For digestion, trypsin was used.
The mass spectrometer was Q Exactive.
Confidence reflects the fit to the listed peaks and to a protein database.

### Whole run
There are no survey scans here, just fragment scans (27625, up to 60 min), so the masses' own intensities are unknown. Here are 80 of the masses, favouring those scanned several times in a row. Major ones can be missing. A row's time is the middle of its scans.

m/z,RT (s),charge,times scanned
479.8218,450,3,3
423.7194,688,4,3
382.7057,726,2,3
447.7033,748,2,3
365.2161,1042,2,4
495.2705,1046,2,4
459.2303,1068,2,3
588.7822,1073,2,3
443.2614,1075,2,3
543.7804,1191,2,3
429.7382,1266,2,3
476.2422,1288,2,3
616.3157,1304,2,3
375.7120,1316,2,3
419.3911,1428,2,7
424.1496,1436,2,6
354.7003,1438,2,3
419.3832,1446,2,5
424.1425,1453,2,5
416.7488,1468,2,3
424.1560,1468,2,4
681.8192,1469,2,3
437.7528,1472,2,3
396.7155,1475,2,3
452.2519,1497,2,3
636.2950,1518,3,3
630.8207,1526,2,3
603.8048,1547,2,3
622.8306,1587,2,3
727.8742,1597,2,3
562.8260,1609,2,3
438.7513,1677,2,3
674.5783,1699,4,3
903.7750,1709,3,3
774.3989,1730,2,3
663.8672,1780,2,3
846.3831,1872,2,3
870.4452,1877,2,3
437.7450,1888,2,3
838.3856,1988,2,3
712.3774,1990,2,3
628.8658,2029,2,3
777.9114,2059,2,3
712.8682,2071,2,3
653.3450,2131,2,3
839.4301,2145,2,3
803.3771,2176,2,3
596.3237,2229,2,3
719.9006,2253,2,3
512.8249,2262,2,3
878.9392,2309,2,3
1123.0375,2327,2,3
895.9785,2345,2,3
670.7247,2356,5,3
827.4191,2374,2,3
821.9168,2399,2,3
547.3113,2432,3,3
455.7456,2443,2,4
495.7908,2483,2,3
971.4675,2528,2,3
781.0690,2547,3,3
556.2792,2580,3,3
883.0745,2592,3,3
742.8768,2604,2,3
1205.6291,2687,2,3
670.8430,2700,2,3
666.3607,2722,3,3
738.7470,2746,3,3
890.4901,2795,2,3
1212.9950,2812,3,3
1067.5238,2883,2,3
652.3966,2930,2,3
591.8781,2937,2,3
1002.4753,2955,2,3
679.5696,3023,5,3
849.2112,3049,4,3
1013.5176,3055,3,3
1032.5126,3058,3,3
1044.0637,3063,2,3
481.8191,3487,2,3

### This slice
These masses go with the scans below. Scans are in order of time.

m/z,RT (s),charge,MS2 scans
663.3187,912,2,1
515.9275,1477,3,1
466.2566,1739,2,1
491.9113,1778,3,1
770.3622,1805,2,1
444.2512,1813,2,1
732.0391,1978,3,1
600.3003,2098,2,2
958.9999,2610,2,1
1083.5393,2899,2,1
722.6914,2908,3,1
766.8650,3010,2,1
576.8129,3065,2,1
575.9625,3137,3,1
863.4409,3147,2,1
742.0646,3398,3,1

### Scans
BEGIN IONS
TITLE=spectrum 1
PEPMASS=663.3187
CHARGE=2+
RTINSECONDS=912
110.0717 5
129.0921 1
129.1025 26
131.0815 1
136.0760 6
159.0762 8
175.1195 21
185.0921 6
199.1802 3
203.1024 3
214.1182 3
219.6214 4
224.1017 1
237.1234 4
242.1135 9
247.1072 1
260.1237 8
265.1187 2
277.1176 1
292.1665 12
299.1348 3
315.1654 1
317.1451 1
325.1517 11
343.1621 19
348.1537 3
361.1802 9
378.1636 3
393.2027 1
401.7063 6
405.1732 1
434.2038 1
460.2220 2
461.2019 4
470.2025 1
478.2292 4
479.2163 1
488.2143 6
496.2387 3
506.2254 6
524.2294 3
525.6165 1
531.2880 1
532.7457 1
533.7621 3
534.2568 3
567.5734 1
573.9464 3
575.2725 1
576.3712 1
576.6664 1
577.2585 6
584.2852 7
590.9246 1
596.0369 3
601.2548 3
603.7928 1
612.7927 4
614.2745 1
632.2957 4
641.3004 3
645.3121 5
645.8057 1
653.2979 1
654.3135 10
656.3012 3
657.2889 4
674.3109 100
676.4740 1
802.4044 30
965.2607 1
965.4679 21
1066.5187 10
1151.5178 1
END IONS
Interpretation: TGTTYKPSEADR
Confidence in the match: firm, 99%
Alternative assignments: none close
Annotation:
m/z 175.1195: y1
m/z 361.1802: y3
m/z 577.2585: y5
m/z 674.3109: y6
m/z 802.4044: y7
m/z 401.7063: y7 2+
m/z 1066.5187: y9
m/z 533.7621: y9 2+
m/z 584.2852: y10 2+
m/z 612.7927: y11 2+
m/z 159.0762: b2
m/z 260.1237: b3
m/z 524.2294: b5
m/z 965.4679: b9
m/z 1151.5178: b11
m/z 656.3012: y6-H2O
m/z 657.2889: y6-NH3
m/z 575.2725: y10-H2O 2+
m/z 603.7928: y11-H2O 2+
m/z 242.1135: b3-H2O
m/z 343.1621: b4-H2O
m/z 506.2254: b5-H2O
m/z 131.0815: a2
m/z 496.2387: a5
m/z 654.3135: p-H2O 2+
m/z 185.0921: internal-PS
m/z 203.1024: internal-TT
m/z 237.1234: internal-TY-CO
m/z 247.1072: internal-TY-H2O
m/z 265.1187: internal-TY
m/z 292.1665: internal-YK
m/z 136.0760: imm. Y

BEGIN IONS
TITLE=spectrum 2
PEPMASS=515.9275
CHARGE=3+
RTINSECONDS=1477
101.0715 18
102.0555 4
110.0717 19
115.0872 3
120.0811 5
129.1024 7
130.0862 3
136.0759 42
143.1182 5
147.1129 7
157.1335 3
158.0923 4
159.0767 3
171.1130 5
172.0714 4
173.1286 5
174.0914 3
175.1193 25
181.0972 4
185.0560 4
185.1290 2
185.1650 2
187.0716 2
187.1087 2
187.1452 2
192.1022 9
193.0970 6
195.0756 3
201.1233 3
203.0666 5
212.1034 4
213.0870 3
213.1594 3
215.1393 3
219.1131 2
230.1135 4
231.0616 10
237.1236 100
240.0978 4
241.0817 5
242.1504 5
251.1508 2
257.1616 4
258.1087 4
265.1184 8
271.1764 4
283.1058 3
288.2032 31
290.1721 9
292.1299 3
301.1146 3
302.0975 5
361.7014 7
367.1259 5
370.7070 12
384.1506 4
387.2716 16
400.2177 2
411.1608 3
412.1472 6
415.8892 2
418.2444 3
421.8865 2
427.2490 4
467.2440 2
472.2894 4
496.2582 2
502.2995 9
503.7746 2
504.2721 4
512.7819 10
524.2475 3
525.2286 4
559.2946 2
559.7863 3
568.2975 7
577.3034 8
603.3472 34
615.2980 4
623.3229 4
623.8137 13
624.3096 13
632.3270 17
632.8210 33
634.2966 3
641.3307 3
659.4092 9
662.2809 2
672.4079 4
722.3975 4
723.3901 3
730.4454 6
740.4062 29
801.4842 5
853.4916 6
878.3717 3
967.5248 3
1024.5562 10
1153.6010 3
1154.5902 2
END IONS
Interpretation: TYQEGNLHTDVLR
Confidence in the match: firm, 99%
Alternative assignments: none close
Annotation:
m/z 175.1193: y1
m/z 288.2032: y2
m/z 387.2716: y3
m/z 502.2995: y4
m/z 603.3472: y5
m/z 740.4062: y6
m/z 370.7070: y6 2+
m/z 853.4916: y7
m/z 427.2490: y7 2+
m/z 967.5248: y8
m/z 1024.5562: y9
m/z 512.7819: y9 2+
m/z 1153.6010: y10
m/z 577.3034: y10 2+
m/z 641.3307: y11 2+
m/z 265.1184: b2
m/z 158.0923: y1-NH3
m/z 271.1764: y2-NH3
m/z 722.3975: y6-H2O
m/z 361.7014: y6-H2O 2+
m/z 418.2444: y7-H2O 2+
m/z 503.7746: y9-H2O 2+
m/z 504.2721: y9-NH3 2+
m/z 568.2975: y10-H2O 2+
m/z 632.3270: y11-H2O 2+
m/z 632.8210: y11-NH3 2+
m/z 237.1236: a2
m/z 159.0767: internal-EG-CO
m/z 172.0714: internal-GN
m/z 185.1650: internal-VL-CO
m/z 187.0716: internal-EG
m/z 213.1594: internal-VL
m/z 230.1135: internal-QE-CO
m/z 240.0978: internal-QE-H2O
m/z 251.1508: internal-LH
m/z 258.1087: internal-QE
m/z 283.1058: internal-EGN-H2O
m/z 292.1299: internal-YQ
m/z 301.1146: internal-EGN
m/z 101.0715: imm. Q
m/z 102.0555: imm. E
m/z 110.0717: imm. H
m/z 136.0759: imm. Y

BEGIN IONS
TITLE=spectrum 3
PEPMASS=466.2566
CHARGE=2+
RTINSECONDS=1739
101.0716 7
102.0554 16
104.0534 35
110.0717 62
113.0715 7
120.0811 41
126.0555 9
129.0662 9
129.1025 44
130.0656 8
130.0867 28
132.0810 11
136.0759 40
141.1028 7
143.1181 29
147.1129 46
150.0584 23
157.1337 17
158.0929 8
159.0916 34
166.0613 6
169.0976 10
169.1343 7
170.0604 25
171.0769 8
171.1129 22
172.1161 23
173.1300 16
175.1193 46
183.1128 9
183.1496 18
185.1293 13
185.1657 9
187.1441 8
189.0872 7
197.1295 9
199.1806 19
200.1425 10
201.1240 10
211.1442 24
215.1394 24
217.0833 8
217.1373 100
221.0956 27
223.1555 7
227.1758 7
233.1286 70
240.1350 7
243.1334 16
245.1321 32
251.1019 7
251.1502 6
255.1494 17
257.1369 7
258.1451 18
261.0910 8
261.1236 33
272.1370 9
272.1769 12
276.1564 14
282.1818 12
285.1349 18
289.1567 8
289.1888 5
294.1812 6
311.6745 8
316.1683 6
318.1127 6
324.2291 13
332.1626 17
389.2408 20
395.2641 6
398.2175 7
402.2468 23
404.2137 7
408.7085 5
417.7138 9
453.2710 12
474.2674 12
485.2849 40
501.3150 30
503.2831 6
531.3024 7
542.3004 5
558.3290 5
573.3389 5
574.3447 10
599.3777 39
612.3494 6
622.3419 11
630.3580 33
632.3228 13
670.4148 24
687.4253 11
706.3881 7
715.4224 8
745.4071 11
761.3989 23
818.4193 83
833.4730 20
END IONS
Interpretation: IGMEVLNR
Confidence in the match: firm, 99%
Alternative assignments: none close
Annotation:
m/z 175.1193: y1
m/z 402.2468: y3
m/z 501.3150: y4
m/z 630.3580: y5
m/z 761.3989: y6
m/z 818.4193: y7
m/z 171.1129: b2
m/z 158.0929: y1-NH3
m/z 272.1370: y2-NH3
m/z 612.3494: y5-H2O
m/z 143.1181: a2
m/z 102.0554: imm. E
m/z 104.0534: imm. M

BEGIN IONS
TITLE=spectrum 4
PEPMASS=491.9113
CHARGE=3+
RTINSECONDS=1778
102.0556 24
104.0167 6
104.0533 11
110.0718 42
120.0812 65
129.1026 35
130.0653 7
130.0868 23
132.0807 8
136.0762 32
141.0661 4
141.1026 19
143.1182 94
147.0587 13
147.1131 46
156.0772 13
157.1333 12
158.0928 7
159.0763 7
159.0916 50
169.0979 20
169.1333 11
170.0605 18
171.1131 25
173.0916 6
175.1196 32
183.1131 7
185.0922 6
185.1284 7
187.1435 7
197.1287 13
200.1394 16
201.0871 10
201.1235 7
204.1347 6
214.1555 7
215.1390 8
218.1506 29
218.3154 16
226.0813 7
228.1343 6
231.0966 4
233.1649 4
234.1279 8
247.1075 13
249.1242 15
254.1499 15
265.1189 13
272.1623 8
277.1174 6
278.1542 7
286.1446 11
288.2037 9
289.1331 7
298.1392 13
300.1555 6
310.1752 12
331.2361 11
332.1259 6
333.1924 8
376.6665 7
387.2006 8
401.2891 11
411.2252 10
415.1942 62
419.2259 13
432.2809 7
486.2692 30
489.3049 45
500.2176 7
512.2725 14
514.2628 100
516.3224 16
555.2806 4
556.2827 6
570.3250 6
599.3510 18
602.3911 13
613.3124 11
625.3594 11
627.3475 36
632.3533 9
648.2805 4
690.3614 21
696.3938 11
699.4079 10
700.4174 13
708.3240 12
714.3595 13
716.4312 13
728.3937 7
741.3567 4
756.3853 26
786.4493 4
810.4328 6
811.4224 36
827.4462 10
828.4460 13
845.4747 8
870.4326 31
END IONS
Interpretation: PAEMAFLTGHSGAGK
Confidence in the match: firm, 99%
Alternative assignments: none close
Annotation:
m/z 147.1131: y1
m/z 204.1347: y2
m/z 419.2259: y5
m/z 556.2827: y6
m/z 613.3124: y7
m/z 714.3595: y8
m/z 827.4462: y9
m/z 169.0979: b2
m/z 298.1392: b3
m/z 500.2176: b5
m/z 129.1026: y1-H2O
m/z 130.0868: y1-NH3
m/z 514.2628: y11-H2O 2+
m/z 141.1026: a2
m/z 254.1499: internal-LTG-H2O
m/z 272.1623: internal-LTG
m/z 332.1259: internal-AEM
m/z 102.0556: imm. E
m/z 104.0533: imm. M
m/z 110.0718: imm. H
m/z 120.0812: imm. F

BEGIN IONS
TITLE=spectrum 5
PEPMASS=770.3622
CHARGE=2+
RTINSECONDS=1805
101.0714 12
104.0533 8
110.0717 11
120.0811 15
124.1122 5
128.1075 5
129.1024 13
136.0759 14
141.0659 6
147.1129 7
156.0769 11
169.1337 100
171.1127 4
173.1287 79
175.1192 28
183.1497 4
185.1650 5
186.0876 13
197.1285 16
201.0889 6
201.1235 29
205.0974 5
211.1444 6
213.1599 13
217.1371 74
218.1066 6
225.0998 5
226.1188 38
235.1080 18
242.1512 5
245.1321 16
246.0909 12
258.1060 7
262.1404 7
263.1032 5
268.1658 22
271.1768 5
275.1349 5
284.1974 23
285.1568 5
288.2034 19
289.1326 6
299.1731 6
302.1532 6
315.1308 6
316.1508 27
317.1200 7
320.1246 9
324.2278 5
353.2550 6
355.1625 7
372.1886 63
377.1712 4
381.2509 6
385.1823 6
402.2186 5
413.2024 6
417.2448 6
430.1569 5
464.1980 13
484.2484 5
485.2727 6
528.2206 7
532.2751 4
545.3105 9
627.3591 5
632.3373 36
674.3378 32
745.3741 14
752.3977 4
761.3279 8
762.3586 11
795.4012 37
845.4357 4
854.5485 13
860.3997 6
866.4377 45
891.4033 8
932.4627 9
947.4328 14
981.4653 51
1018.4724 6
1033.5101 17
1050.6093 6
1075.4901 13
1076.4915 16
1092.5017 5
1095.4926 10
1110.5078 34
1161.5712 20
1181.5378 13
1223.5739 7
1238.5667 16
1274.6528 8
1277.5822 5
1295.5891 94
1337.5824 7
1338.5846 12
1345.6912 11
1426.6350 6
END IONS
Interpretation: LMGGAEDAYSQELR
Confidence in the match: firm, 99%
Alternative assignments: none close
Annotation:
m/z 175.1192: y1
m/z 288.2034: y2
m/z 417.2448: y3
m/z 545.3105: y4
m/z 632.3373: y5
m/z 795.4012: y6
m/z 866.4377: y7
m/z 981.4653: y8
m/z 1110.5078: y9
m/z 1181.5378: y10
m/z 1238.5667: y11
m/z 1295.5891: y12
m/z 1426.6350: y13
m/z 245.1321: b2
m/z 302.1532: b3
m/z 271.1768: y2-NH3
m/z 1092.5017: y9-H2O
m/z 1277.5822: y12-H2O
m/z 217.1371: a2
m/z 186.0876: internal-GGA
m/z 246.0909: internal-MGG
m/z 315.1308: internal-GGAE
m/z 101.0714: imm. Q
m/z 104.0533: imm. M
m/z 136.0759: imm. Y

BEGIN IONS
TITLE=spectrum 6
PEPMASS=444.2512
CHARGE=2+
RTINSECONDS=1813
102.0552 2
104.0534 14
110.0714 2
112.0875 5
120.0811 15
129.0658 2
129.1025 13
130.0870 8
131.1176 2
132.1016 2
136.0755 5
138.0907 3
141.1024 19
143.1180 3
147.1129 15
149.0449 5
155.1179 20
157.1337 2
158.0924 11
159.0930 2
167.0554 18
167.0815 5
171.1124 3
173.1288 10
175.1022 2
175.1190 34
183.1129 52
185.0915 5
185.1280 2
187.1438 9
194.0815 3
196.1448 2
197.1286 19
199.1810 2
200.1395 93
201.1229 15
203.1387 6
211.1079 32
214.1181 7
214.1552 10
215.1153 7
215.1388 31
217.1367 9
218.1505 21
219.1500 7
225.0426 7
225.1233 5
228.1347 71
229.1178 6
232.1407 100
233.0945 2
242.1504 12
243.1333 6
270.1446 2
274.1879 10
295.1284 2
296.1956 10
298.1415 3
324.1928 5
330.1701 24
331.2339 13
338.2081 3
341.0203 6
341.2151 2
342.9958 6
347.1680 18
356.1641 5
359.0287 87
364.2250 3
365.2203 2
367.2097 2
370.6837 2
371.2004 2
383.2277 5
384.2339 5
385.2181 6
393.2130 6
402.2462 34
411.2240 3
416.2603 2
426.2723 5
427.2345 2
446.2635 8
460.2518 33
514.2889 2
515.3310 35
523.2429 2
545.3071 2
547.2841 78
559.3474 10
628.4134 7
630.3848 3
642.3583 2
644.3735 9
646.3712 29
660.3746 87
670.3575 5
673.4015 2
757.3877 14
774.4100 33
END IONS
Interpretation: LNLSLDGR
Confidence in the match: firm, 99%
Alternative assignments: none close
Annotation:
m/z 175.1190: y1
m/z 232.1407: y2
m/z 347.1680: y3
m/z 460.2518: y4
m/z 547.2841: y5
m/z 660.3746: y6
m/z 774.4100: y7
m/z 228.1347: b2
m/z 341.2151: b3
m/z 158.0924: y1-NH3
m/z 215.1153: y2-NH3
m/z 642.3583: y6-H2O
m/z 757.3877: y7-NH3
m/z 211.1079: b2-NH3
m/z 324.1928: b3-NH3
m/z 411.2240: b4-NH3
m/z 200.1395: a2
m/z 173.1288: internal-LS-CO
m/z 183.1129: internal-LS-H2O
m/z 201.1229: internal-LS
m/z 229.1178: internal-LD
m/z 112.0875: imm. R-NH3

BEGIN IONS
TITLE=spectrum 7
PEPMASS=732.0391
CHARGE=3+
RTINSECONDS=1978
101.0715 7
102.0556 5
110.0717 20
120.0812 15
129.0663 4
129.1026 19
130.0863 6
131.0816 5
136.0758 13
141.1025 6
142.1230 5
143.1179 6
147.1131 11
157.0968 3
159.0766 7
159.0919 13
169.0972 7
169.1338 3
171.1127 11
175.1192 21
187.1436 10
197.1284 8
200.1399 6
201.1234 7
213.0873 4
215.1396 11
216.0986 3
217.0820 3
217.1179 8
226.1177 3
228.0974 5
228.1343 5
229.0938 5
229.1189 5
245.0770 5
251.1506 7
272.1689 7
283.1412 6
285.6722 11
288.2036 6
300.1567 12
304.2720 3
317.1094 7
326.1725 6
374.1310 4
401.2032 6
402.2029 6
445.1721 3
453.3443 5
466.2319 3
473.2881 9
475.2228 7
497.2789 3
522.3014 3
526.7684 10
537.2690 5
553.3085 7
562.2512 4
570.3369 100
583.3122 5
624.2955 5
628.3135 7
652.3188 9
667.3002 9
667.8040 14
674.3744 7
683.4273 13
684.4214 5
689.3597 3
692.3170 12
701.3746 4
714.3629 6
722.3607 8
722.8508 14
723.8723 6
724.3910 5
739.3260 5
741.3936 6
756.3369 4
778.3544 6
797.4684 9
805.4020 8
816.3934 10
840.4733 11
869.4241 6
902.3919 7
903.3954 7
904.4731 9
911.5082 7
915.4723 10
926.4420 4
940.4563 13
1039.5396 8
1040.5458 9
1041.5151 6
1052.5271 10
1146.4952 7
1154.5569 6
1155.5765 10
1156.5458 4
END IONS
Interpretation: ITAQNHGFAVDENNLPANLR
Confidence in the match: firm, 99%
Alternative assignments: none close
Annotation:
m/z 175.1192: y1
m/z 288.2036: y2
m/z 473.2881: y4
m/z 570.3369: y5
m/z 285.6722: y5 2+
m/z 683.4273: y6
m/z 797.4684: y7
m/z 911.5082: y8
m/z 1040.5458: y9
m/z 1155.5765: y10
m/z 215.1396: b2
m/z 722.3607: b7
m/z 869.4241: b8
m/z 940.4563: b9
m/z 1039.5396: b10
m/z 1154.5569: b11
m/z 756.3369: b14 2+
m/z 553.3085: y5-NH3
m/z 197.1284: b2-H2O
m/z 187.1436: a2
m/z 283.1412: internal-PAN
m/z 101.0715: imm. Q
m/z 102.0556: imm. E
m/z 110.0717: imm. H
m/z 120.0812: imm. F

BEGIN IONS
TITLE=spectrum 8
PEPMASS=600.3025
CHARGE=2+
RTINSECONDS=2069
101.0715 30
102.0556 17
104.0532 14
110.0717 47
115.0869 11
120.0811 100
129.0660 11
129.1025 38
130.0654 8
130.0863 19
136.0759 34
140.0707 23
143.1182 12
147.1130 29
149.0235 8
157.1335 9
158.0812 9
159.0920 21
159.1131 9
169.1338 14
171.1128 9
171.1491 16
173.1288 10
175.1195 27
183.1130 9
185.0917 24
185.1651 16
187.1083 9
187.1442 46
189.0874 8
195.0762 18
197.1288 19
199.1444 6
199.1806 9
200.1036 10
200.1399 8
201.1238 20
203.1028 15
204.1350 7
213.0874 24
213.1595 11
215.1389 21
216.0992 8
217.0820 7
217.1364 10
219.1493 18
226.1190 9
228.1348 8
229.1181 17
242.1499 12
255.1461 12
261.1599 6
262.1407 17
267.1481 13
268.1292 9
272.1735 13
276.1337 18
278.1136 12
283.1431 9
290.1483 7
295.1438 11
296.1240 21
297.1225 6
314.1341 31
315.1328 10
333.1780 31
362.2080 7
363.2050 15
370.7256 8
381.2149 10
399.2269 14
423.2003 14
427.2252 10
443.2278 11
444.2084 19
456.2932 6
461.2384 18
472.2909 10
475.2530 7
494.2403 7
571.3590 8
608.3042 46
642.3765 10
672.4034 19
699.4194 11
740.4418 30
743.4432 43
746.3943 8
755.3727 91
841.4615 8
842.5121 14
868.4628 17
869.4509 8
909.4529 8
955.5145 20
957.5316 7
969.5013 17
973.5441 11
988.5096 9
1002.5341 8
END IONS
Interpretation: ETTIFFQADK
Confidence in the match: firm, 99%
Alternative assignments: none close
Annotation:
m/z 147.1130: y1
m/z 262.1407: y2
m/z 333.1780: y3
m/z 461.2384: y4
m/z 608.3042: y5
m/z 755.3727: y6
m/z 868.4628: y7
m/z 969.5013: y8
m/z 129.1025: y1-H2O
m/z 130.0863: y1-NH3
m/z 443.2278: y4-H2O
m/z 444.2084: y4-NH3
m/z 213.0874: b2-H2O
m/z 314.1341: b3-H2O
m/z 427.2252: b4-H2O
m/z 102.0556: a1
m/z 203.1028: a2
m/z 315.1328: internal-QAD
m/z 362.2080: internal-TIF
m/z 423.2003: internal-FFQ
m/z 494.2403: internal-FFQA
m/z 101.0715: imm. Q
m/z 120.0811: imm. F

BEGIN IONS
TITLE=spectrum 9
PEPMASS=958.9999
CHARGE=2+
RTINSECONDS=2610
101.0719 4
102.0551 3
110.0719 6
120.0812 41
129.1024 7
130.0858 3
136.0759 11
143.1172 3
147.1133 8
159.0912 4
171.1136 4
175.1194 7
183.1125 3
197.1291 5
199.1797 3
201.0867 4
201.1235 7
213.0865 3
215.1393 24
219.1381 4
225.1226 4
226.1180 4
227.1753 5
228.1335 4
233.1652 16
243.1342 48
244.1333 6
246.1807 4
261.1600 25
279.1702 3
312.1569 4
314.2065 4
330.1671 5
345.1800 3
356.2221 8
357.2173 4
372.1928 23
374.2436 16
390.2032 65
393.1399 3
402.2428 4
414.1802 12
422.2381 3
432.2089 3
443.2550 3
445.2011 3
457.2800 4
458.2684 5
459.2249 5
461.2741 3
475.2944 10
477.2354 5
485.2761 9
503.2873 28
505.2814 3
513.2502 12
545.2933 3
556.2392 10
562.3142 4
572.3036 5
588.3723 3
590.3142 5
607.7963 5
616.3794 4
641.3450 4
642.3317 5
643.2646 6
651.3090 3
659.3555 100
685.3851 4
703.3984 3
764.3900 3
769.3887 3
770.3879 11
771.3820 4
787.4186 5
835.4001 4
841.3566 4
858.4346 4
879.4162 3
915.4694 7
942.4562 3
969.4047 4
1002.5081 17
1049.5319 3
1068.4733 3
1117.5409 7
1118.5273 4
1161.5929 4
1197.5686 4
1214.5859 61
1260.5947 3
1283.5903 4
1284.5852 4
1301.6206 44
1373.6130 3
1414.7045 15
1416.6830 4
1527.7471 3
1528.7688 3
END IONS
Interpretation: EIFLLSPDSGAQPGMQVK
Confidence in the match: firm, 99%
Alternative assignments: none close
Annotation:
m/z 147.1133: y1
m/z 246.1807: y2
m/z 374.2436: y3
m/z 505.2814: y4
m/z 659.3555: y6
m/z 787.4186: y7
m/z 858.4346: y8
m/z 1117.5409: y11
m/z 1214.5859: y12
m/z 607.7963: y12 2+
m/z 1301.6206: y13
m/z 651.3090: y13 2+
m/z 1414.7045: y14
m/z 764.3900: y15 2+
m/z 243.1342: b2
m/z 390.2032: b3
m/z 503.2873: b4
m/z 616.3794: b5
m/z 703.3984: b6
m/z 915.4694: b8
m/z 1002.5081: b9
m/z 129.1024: y1-H2O
m/z 130.0858: y1-NH3
m/z 357.2173: y3-NH3
m/z 642.3317: y6-NH3
m/z 770.3879: y7-NH3
m/z 1197.5686: y12-NH3
m/z 1283.5903: y13-H2O
m/z 1284.5852: y13-NH3
m/z 225.1226: b2-H2O
m/z 372.1928: b3-H2O
m/z 485.2761: b4-H2O
m/z 685.3851: b6-H2O
m/z 102.0551: a1
m/z 215.1393: a2
m/z 475.2944: a4
m/z 588.3723: a5
m/z 183.1125: internal-LS-H2O
m/z 199.1797: internal-LL-CO
m/z 201.1235: internal-LS
m/z 213.0865: internal-PD
m/z 226.1180: internal-QP
m/z 227.1753: internal-LL
m/z 228.1335: internal-QV
m/z 233.1652: internal-IF-CO
m/z 261.1600: internal-IF
m/z 314.2065: internal-LLS
m/z 414.1802: internal-QPGM
m/z 461.2741: internal-FLLS
m/z 513.2502: internal-PGMQV
m/z 556.2392: internal-PDSGAQ
m/z 101.0719: imm. Q
m/z 120.0812: imm. F

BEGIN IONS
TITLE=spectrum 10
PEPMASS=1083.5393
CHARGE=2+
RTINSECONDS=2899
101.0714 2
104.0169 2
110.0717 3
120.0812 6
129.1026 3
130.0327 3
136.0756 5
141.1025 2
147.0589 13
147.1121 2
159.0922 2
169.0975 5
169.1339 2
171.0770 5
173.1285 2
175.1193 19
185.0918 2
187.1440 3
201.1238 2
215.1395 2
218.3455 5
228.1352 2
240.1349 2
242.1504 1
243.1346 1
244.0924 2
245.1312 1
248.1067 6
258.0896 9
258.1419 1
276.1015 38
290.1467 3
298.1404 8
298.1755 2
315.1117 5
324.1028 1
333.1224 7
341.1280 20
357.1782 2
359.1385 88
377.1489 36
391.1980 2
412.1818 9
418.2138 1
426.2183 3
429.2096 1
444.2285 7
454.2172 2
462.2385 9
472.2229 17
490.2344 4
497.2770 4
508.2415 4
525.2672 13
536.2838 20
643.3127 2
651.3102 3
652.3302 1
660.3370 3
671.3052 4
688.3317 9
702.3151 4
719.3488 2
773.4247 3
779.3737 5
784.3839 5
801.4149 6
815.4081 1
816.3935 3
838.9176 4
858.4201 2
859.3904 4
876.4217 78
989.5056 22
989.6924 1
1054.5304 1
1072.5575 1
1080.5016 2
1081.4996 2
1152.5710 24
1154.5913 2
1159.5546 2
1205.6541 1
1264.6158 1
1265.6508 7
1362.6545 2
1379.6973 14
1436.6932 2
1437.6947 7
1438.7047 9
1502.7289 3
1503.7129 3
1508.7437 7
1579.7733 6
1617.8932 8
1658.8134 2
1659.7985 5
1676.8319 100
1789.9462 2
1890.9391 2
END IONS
Interpretation: C(pam)TTIPAENLYLPGADFVDR
Confidence in the match: good, 90%
Alternative assignments: none close
Annotation:
m/z 175.1193: y1
m/z 290.1467: y2
m/z 536.2838: y4
m/z 651.3102: y5
m/z 779.3737: y7
m/z 876.4217: y8
m/z 989.5056: y9
m/z 1152.5710: y10
m/z 1265.6508: y11
m/z 1379.6973: y12
m/z 1508.7437: y13
m/z 1579.7733: y14
m/z 1676.8319: y15
m/z 838.9176: y15 2+
m/z 276.1015: b2
m/z 377.1489: b3
m/z 490.2344: b4
m/z 859.3904: y8-NH3
m/z 1658.8134: y15-H2O
m/z 1659.7985: y15-NH3
m/z 258.0896: b2-H2O
m/z 359.1385: b3-H2O
m/z 472.2229: b4-H2O
m/z 1159.5546: b10-H2O
m/z 147.0589: a1
m/z 248.1067: a2
m/z 462.2385: a4
m/z 141.1025: internal-PA-CO
m/z 169.0975: internal-PA
m/z 187.1440: internal-TI-CO
m/z 215.1395: internal-TI
m/z 228.1352: internal-NL
m/z 244.0924: internal-EN
m/z 298.1404: internal-PAE
m/z 357.1782: internal-ENL
m/z 391.1980: internal-NLY
m/z 412.1818: internal-PAEN
m/z 525.2672: internal-PAENL
m/z 688.3317: internal-PAENLY
m/z 120.0812: imm. F
m/z 136.0756: imm. Y

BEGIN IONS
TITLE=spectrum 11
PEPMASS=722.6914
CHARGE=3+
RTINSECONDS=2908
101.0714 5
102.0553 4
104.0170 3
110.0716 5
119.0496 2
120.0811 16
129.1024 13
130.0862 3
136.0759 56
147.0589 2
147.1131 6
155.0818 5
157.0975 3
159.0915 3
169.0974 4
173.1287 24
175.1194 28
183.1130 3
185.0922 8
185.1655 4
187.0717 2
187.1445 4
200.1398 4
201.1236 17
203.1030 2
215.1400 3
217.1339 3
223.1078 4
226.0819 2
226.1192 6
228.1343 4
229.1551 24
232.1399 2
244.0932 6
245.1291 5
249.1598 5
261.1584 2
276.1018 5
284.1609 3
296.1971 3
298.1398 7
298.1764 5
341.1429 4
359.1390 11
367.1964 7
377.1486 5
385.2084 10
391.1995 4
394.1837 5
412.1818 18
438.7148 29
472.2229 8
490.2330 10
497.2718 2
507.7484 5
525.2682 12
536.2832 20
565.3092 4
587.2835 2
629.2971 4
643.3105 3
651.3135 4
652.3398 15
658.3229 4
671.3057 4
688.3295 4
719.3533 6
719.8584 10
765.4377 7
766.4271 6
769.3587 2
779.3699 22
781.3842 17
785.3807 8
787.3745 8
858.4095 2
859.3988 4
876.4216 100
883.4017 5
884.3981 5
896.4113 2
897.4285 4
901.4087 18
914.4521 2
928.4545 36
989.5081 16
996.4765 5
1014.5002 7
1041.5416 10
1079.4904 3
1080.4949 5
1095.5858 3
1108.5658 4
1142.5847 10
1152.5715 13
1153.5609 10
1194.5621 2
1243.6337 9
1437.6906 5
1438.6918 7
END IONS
The same neutral mass as scan 10, at another charge and at about the same time. The peaks in common include scan 10's b4, y1, y4, y5, y7, y8, y9 and y10.
Interpretation: C(pam)TTIPAENLYLPGADFVDR
Confidence in the match: firm, 99%
Alternative assignments: none close
Annotation:
m/z 175.1194: y1
m/z 536.2832: y4
m/z 651.3135: y5
m/z 779.3699: y7
m/z 876.4216: y8
m/z 438.7148: y8 2+
m/z 989.5081: y9
m/z 1152.5715: y10
m/z 276.1018: b2
m/z 377.1486: b3
m/z 490.2330: b4
m/z 587.2835: b5
m/z 658.3229: b6
m/z 787.3745: b7
m/z 901.4087: b8
m/z 1014.5002: b9
m/z 858.4095: y8-H2O
m/z 859.3988: y8-NH3
m/z 781.3842: y14-H2O 2+
m/z 359.1390: b3-H2O
m/z 472.2229: b4-H2O
m/z 769.3587: b7-H2O
m/z 883.4017: b8-H2O
m/z 996.4765: b9-H2O
m/z 147.0589: a1
m/z 155.0818: internal-PG
m/z 169.0974: internal-PA
m/z 185.0922: internal-TT-H2O
m/z 187.0717: internal-AD
m/z 187.1445: internal-TI-CO
m/z 200.1398: internal-NL-CO
m/z 203.1030: internal-TT
m/z 215.1400: internal-TI
m/z 226.0819: internal-EN-H2O
m/z 226.1192: internal-PGA
m/z 228.1343: internal-NL
m/z 244.0932: internal-EN
m/z 298.1398: internal-PAE
m/z 391.1995: internal-NLY
m/z 412.1818: internal-PAEN
m/z 525.2682: internal-PAENL
m/z 688.3295: internal-PAENLY
m/z 102.0553: imm. E
m/z 120.0811: imm. F
m/z 136.0759: imm. Y
m/z 884.3981: b8-H2O isotope
Probable co-eluting peptide: SITTLFESGLYGR (2+, m/z 722.38): b2 201.1236, y2 232.1399, y5 565.3092, y6 652.3398, y8 928.4545, y9 1041.5416, y10 1142.5847, y11 1243.6337

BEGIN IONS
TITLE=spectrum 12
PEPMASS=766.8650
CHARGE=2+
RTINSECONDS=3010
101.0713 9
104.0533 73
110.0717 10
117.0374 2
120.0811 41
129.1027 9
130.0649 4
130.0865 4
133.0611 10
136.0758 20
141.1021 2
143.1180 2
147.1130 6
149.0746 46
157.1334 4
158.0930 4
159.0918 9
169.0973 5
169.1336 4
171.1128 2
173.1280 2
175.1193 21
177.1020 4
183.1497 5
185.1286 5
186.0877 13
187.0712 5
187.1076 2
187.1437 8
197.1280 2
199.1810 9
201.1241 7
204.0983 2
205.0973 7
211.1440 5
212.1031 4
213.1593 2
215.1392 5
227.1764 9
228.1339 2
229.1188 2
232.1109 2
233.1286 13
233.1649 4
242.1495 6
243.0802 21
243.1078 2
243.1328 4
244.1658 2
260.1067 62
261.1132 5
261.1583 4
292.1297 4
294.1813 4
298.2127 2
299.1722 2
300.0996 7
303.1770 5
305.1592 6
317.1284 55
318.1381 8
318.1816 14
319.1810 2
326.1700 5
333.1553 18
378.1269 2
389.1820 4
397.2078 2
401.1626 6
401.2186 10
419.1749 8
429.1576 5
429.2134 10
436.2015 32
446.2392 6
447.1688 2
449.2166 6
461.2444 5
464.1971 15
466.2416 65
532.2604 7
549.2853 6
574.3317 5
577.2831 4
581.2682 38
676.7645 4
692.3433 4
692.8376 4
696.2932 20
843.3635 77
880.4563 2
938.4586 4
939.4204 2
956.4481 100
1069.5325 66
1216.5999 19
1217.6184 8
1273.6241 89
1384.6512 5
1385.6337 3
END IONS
Interpretation: MQGFIIFDDYGAR
Confidence in the match: firm, 99%
Alternative assignments: none close
Annotation:
m/z 175.1193: y1
m/z 303.1770: y3
m/z 466.2416: y4
m/z 581.2682: y5
m/z 696.2932: y6
m/z 843.3635: y7
m/z 956.4481: y8
m/z 1069.5325: y9
m/z 1216.5999: y10
m/z 1273.6241: y11
m/z 260.1067: b2
m/z 317.1284: b3
m/z 464.1971: b4
m/z 577.2831: b5
m/z 158.0930: y1-NH3
m/z 449.2166: y4-NH3
m/z 939.4204: y8-NH3
m/z 1384.6512: y12-NH3
m/z 692.3433: y12-H2O 2+
m/z 692.8376: y12-NH3 2+
m/z 243.0802: b2-NH3
m/z 300.0996: b3-NH3
m/z 447.1688: b4-NH3
m/z 232.1109: a2
m/z 436.2015: a4
m/z 549.2853: a5
m/z 177.1020: internal-GF-CO
m/z 186.0877: internal-QG
m/z 199.1810: internal-II-CO
m/z 205.0973: internal-GF
m/z 227.1764: internal-II
m/z 233.1649: internal-FI-CO
m/z 261.1583: internal-FI
m/z 292.1297: internal-YGA
m/z 318.1816: internal-GFI
m/z 333.1553: internal-QGF
m/z 378.1269: internal-FDD
m/z 446.2392: internal-QGFI
m/z 101.0713: imm. Q
m/z 104.0533: imm. M
m/z 120.0811: imm. F
m/z 136.0758: imm. Y

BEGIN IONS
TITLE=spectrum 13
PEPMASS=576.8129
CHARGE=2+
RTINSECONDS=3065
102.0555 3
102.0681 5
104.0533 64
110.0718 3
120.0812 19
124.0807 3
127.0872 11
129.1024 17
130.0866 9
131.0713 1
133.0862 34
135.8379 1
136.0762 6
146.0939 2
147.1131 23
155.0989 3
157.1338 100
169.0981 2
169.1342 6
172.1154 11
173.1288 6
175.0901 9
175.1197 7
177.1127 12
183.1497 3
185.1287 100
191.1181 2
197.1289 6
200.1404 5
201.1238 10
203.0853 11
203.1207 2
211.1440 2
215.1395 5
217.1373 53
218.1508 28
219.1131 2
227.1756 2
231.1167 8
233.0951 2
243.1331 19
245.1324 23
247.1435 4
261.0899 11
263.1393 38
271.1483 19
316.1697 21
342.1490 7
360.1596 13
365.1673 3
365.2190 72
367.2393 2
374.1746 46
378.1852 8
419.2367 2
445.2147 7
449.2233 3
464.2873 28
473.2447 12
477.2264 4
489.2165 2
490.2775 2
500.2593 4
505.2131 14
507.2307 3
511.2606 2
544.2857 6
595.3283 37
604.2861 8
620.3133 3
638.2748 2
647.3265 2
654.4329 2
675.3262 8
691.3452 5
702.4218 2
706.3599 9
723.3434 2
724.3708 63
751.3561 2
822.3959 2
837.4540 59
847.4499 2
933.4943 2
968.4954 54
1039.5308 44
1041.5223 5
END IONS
Interpretation: IAMLEMVFAK
Confidence in the match: firm, 99%
Alternative assignments: none close
Annotation:
m/z 147.1131: y1
m/z 218.1508: y2
m/z 365.2190: y3
m/z 464.2873: y4
m/z 595.3283: y5
m/z 724.3708: y6
m/z 837.4540: y7
m/z 968.4954: y8
m/z 1039.5308: y9
m/z 185.1287: b2
m/z 316.1697: b3
m/z 129.1024: y1-H2O
m/z 130.0866: y1-NH3
m/z 200.1404: y2-H2O
m/z 201.1238: y2-NH3
m/z 706.3599: y6-H2O
m/z 511.2606: y9-H2O 2+
m/z 157.1338: a2
m/z 175.0901: internal-AM-CO
m/z 191.1181: internal-FA-CO
m/z 203.0853: internal-AM
m/z 203.1207: internal-MV-CO
m/z 215.1395: internal-LE-CO
m/z 217.1373: internal-ML-CO
m/z 219.1131: internal-FA
m/z 231.1167: internal-MV
m/z 233.0951: internal-EM-CO
m/z 243.1331: internal-LE
m/z 245.1324: internal-ML
m/z 247.1435: internal-VF
m/z 261.0899: internal-EM
m/z 342.1490: internal-EMV-H2O
m/z 360.1596: internal-EMV
m/z 374.1746: internal-MLE
m/z 378.1852: internal-MVF
m/z 445.2147: internal-AMLE
m/z 449.2233: internal-MVFA
m/z 473.2447: internal-LEMV
m/z 505.2131: internal-MLEM
m/z 507.2307: internal-EMVF
m/z 102.0555: imm. E
m/z 104.0533: imm. M
m/z 120.0812: imm. F

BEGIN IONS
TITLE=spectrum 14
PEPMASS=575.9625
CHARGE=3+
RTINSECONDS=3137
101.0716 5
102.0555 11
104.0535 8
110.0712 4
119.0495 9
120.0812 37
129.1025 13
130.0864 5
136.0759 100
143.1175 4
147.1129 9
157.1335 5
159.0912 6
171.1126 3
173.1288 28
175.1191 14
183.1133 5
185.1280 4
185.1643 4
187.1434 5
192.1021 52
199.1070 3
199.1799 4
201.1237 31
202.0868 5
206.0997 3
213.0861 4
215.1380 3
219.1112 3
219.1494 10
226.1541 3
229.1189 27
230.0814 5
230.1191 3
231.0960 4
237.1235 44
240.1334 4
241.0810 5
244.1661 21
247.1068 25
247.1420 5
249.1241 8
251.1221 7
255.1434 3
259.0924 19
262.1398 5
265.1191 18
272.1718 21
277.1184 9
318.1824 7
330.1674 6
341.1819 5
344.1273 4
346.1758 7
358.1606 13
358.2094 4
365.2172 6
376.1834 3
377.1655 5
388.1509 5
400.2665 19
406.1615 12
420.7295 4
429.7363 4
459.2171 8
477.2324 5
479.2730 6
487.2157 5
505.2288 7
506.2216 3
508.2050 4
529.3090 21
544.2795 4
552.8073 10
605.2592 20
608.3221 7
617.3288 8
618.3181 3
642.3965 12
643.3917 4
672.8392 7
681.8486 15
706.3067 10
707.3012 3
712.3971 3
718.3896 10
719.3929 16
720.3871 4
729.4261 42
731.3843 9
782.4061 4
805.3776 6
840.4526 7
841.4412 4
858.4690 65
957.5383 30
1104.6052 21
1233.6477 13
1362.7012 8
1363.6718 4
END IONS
Interpretation: YTVEEFVESLEKPR
Confidence in the match: firm, 99%
Alternative assignments: none close
Annotation:
m/z 175.1191: y1
m/z 272.1718: y2
m/z 400.2665: y3
m/z 529.3090: y4
m/z 642.3965: y5
m/z 729.4261: y6
m/z 365.2172: y6 2+
m/z 858.4690: y7
m/z 429.7363: y7 2+
m/z 957.5383: y8
m/z 479.2730: y8 2+
m/z 1104.6052: y9
m/z 552.8073: y9 2+
m/z 1233.6477: y10
m/z 617.3288: y10 2+
m/z 1362.7012: y11
m/z 681.8486: y11 2+
m/z 731.3843: y12 2+
m/z 265.1191: b2
m/z 255.1434: y2-NH3
m/z 712.3971: y6-NH3
m/z 840.4526: y7-H2O
m/z 841.4412: y7-NH3
m/z 420.7295: y7-H2O 2+
m/z 608.3221: y10-H2O 2+
m/z 672.8392: y11-H2O 2+
m/z 247.1068: b2-H2O
m/z 346.1758: b3-H2O
m/z 237.1235: a2
m/z 173.1288: internal-TV-CO
m/z 183.1133: internal-TV-H2O
m/z 201.1237: internal-TV
m/z 219.1494: internal-FV-CO
m/z 226.1541: internal-KP
m/z 229.1189: internal-VE
m/z 231.0960: internal-EE-CO
m/z 241.0810: internal-EE-H2O
m/z 247.1420: internal-FV
m/z 249.1241: internal-EF-CO
m/z 259.0924: internal-EE
m/z 277.1184: internal-EF
m/z 330.1674: internal-TVE
m/z 358.1606: internal-VEE
m/z 388.1509: internal-EEF-H2O
m/z 406.1615: internal-EEF
m/z 505.2288: internal-VEEF
m/z 102.0555: imm. E
m/z 120.0812: imm. F
m/z 136.0759: imm. Y

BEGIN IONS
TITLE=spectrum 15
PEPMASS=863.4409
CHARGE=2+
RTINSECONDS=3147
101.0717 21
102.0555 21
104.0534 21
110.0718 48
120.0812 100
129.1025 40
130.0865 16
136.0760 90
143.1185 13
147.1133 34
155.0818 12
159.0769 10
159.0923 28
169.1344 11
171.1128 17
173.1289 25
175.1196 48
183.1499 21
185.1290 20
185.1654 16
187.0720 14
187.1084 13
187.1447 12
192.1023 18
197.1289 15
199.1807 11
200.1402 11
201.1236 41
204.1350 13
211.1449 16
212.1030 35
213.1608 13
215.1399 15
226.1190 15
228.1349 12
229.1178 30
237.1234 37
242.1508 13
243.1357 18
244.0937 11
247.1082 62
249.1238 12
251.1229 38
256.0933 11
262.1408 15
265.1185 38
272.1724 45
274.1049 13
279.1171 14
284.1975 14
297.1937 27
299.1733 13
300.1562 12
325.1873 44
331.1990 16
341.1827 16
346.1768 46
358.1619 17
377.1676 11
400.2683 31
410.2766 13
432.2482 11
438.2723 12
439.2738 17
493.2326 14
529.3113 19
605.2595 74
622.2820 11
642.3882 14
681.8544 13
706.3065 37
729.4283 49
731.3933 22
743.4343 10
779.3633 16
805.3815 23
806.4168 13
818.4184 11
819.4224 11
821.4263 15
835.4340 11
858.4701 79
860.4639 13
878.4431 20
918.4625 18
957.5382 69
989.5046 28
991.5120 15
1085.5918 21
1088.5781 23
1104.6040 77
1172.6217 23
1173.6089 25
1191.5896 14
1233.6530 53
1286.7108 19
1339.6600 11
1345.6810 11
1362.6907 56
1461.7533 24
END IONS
Same neutral mass as scan 14, in a different charge state and at about the same time. The peaks in common include scan 14's y6, y7, y8, y9, y10, y11, y11 2+ and y12 2+.
Interpretation: YTVEEFVESLEKPR
Confidence in the match: firm, 99%
Alternative assignments: none close
Annotation:
m/z 175.1196: y1
m/z 272.1724: y2
m/z 400.2683: y3
m/z 529.3113: y4
m/z 642.3882: y5
m/z 729.4283: y6
m/z 858.4701: y7
m/z 957.5382: y8
m/z 1104.6040: y9
m/z 1233.6530: y10
m/z 1362.6907: y11
m/z 681.8544: y11 2+
m/z 1461.7533: y12
m/z 731.3933: y12 2+
m/z 265.1185: b2
m/z 493.2326: b4
m/z 622.2820: b5
m/z 1345.6810: y11-NH3
m/z 247.1082: b2-H2O
m/z 346.1768: b3-H2O
m/z 237.1234: a2
m/z 173.1289: internal-TV-CO
m/z 201.1236: internal-TV
m/z 215.1399: internal-LE-CO
m/z 229.1178: internal-VE
m/z 243.1357: internal-LE
m/z 358.1619: internal-VEE
m/z 102.0555: imm. E
m/z 120.0812: imm. F
m/z 136.0760: imm. Y

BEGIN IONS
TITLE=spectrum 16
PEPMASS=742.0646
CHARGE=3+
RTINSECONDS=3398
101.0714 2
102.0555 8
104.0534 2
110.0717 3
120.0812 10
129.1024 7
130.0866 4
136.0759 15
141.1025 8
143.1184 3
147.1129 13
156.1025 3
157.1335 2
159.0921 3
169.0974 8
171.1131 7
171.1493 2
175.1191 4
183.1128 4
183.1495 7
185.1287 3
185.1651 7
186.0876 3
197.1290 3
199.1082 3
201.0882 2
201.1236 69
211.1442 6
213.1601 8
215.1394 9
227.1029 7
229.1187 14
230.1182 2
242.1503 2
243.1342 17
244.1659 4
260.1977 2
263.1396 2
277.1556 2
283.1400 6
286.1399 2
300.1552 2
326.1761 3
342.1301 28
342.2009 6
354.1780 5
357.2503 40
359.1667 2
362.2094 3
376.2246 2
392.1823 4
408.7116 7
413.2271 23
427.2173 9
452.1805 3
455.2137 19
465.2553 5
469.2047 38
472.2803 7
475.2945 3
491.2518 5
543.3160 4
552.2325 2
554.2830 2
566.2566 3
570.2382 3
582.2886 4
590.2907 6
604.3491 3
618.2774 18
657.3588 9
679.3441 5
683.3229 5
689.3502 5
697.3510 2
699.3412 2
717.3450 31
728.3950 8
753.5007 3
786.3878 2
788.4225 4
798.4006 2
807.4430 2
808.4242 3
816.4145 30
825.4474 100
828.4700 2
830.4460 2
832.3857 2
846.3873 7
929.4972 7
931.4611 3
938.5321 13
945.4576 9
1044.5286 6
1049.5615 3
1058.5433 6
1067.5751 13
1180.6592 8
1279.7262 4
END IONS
Interpretation: DLPEDIYVVIEIPANADPIK
Confidence in the match: firm, 99%
Alternative assignments: none close
Annotation:
m/z 147.1129: y1
m/z 260.1977: y2
m/z 357.2503: y3
m/z 472.2803: y4
m/z 543.3160: y5
m/z 657.3588: y6
m/z 728.3950: y7
m/z 825.4474: y8
m/z 413.2271: y8 2+
m/z 938.5321: y9
m/z 1067.5751: y10
m/z 1180.6592: y11
m/z 1279.7262: y12
m/z 229.1187: b2
m/z 455.2137: b4
m/z 570.2382: b5
m/z 683.3229: b6
m/z 846.3873: b7
m/z 945.4576: b8
m/z 1044.5286: b9
m/z 129.1024: y1-H2O
m/z 130.0866: y1-NH3
m/z 807.4430: y8-H2O
m/z 808.4242: y8-NH3
m/z 1049.5615: y10-H2O
m/z 552.2325: b5-H2O
m/z 201.1236: a2
m/z 427.2173: a4
m/z 141.1025: internal-PA-CO
m/z 169.0974: internal-PA
m/z 183.1495: internal-LP-CO
m/z 185.1651: internal-VI-CO
m/z 186.0876: internal-AN
m/z 199.1082: internal-PE-CO
m/z 211.1442: internal-LP
m/z 213.1601: internal-VI
m/z 215.1394: internal-IE-CO
m/z 227.1029: internal-PE
m/z 243.1342: internal-IE
m/z 263.1396: internal-YV
m/z 277.1556: internal-IY
m/z 283.1400: internal-PAN
m/z 342.1301: internal-PED
m/z 342.2009: internal-VIE
m/z 354.1780: internal-PANA
m/z 362.2094: internal-YVV
m/z 376.2246: internal-IYV
m/z 392.1823: internal-DIY
m/z 469.2047: internal-PANAD
m/z 475.2945: internal-IYVV
m/z 491.2518: internal-DIYV
m/z 566.2566: internal-PANADP
m/z 618.2774: internal-PEDIY
m/z 717.3450: internal-PEDIYV
m/z 102.0555: imm. E
m/z 136.0759: imm. Y

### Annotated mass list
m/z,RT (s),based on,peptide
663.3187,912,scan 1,TGTTYKPSEADR
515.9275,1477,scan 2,TYQEGNLHTDVLR
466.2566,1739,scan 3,IGMEVLNR
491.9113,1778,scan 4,PAEMAFLTGHSGAGK
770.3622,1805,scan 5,LMGGAEDAYSQELR
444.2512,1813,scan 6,LNLSLDGR
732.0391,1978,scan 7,ITAQNHGFAVDENNLPANLR
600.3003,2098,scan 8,ETTIFFQADK
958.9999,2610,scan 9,EIFLLSPDSGAQPGMQVK
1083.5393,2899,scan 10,C(pam)TTIPAENLYLPGADFVDR
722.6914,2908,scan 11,C(pam)TTIPAENLYLPGADFVDR
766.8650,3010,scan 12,MQGFIIFDDYGAR
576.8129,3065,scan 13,IAMLEMVFAK
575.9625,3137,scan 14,YTVEEFVESLEKPR
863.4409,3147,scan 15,YTVEEFVESLEKPR
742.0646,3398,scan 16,DLPEDIYVVIEIPANADPIK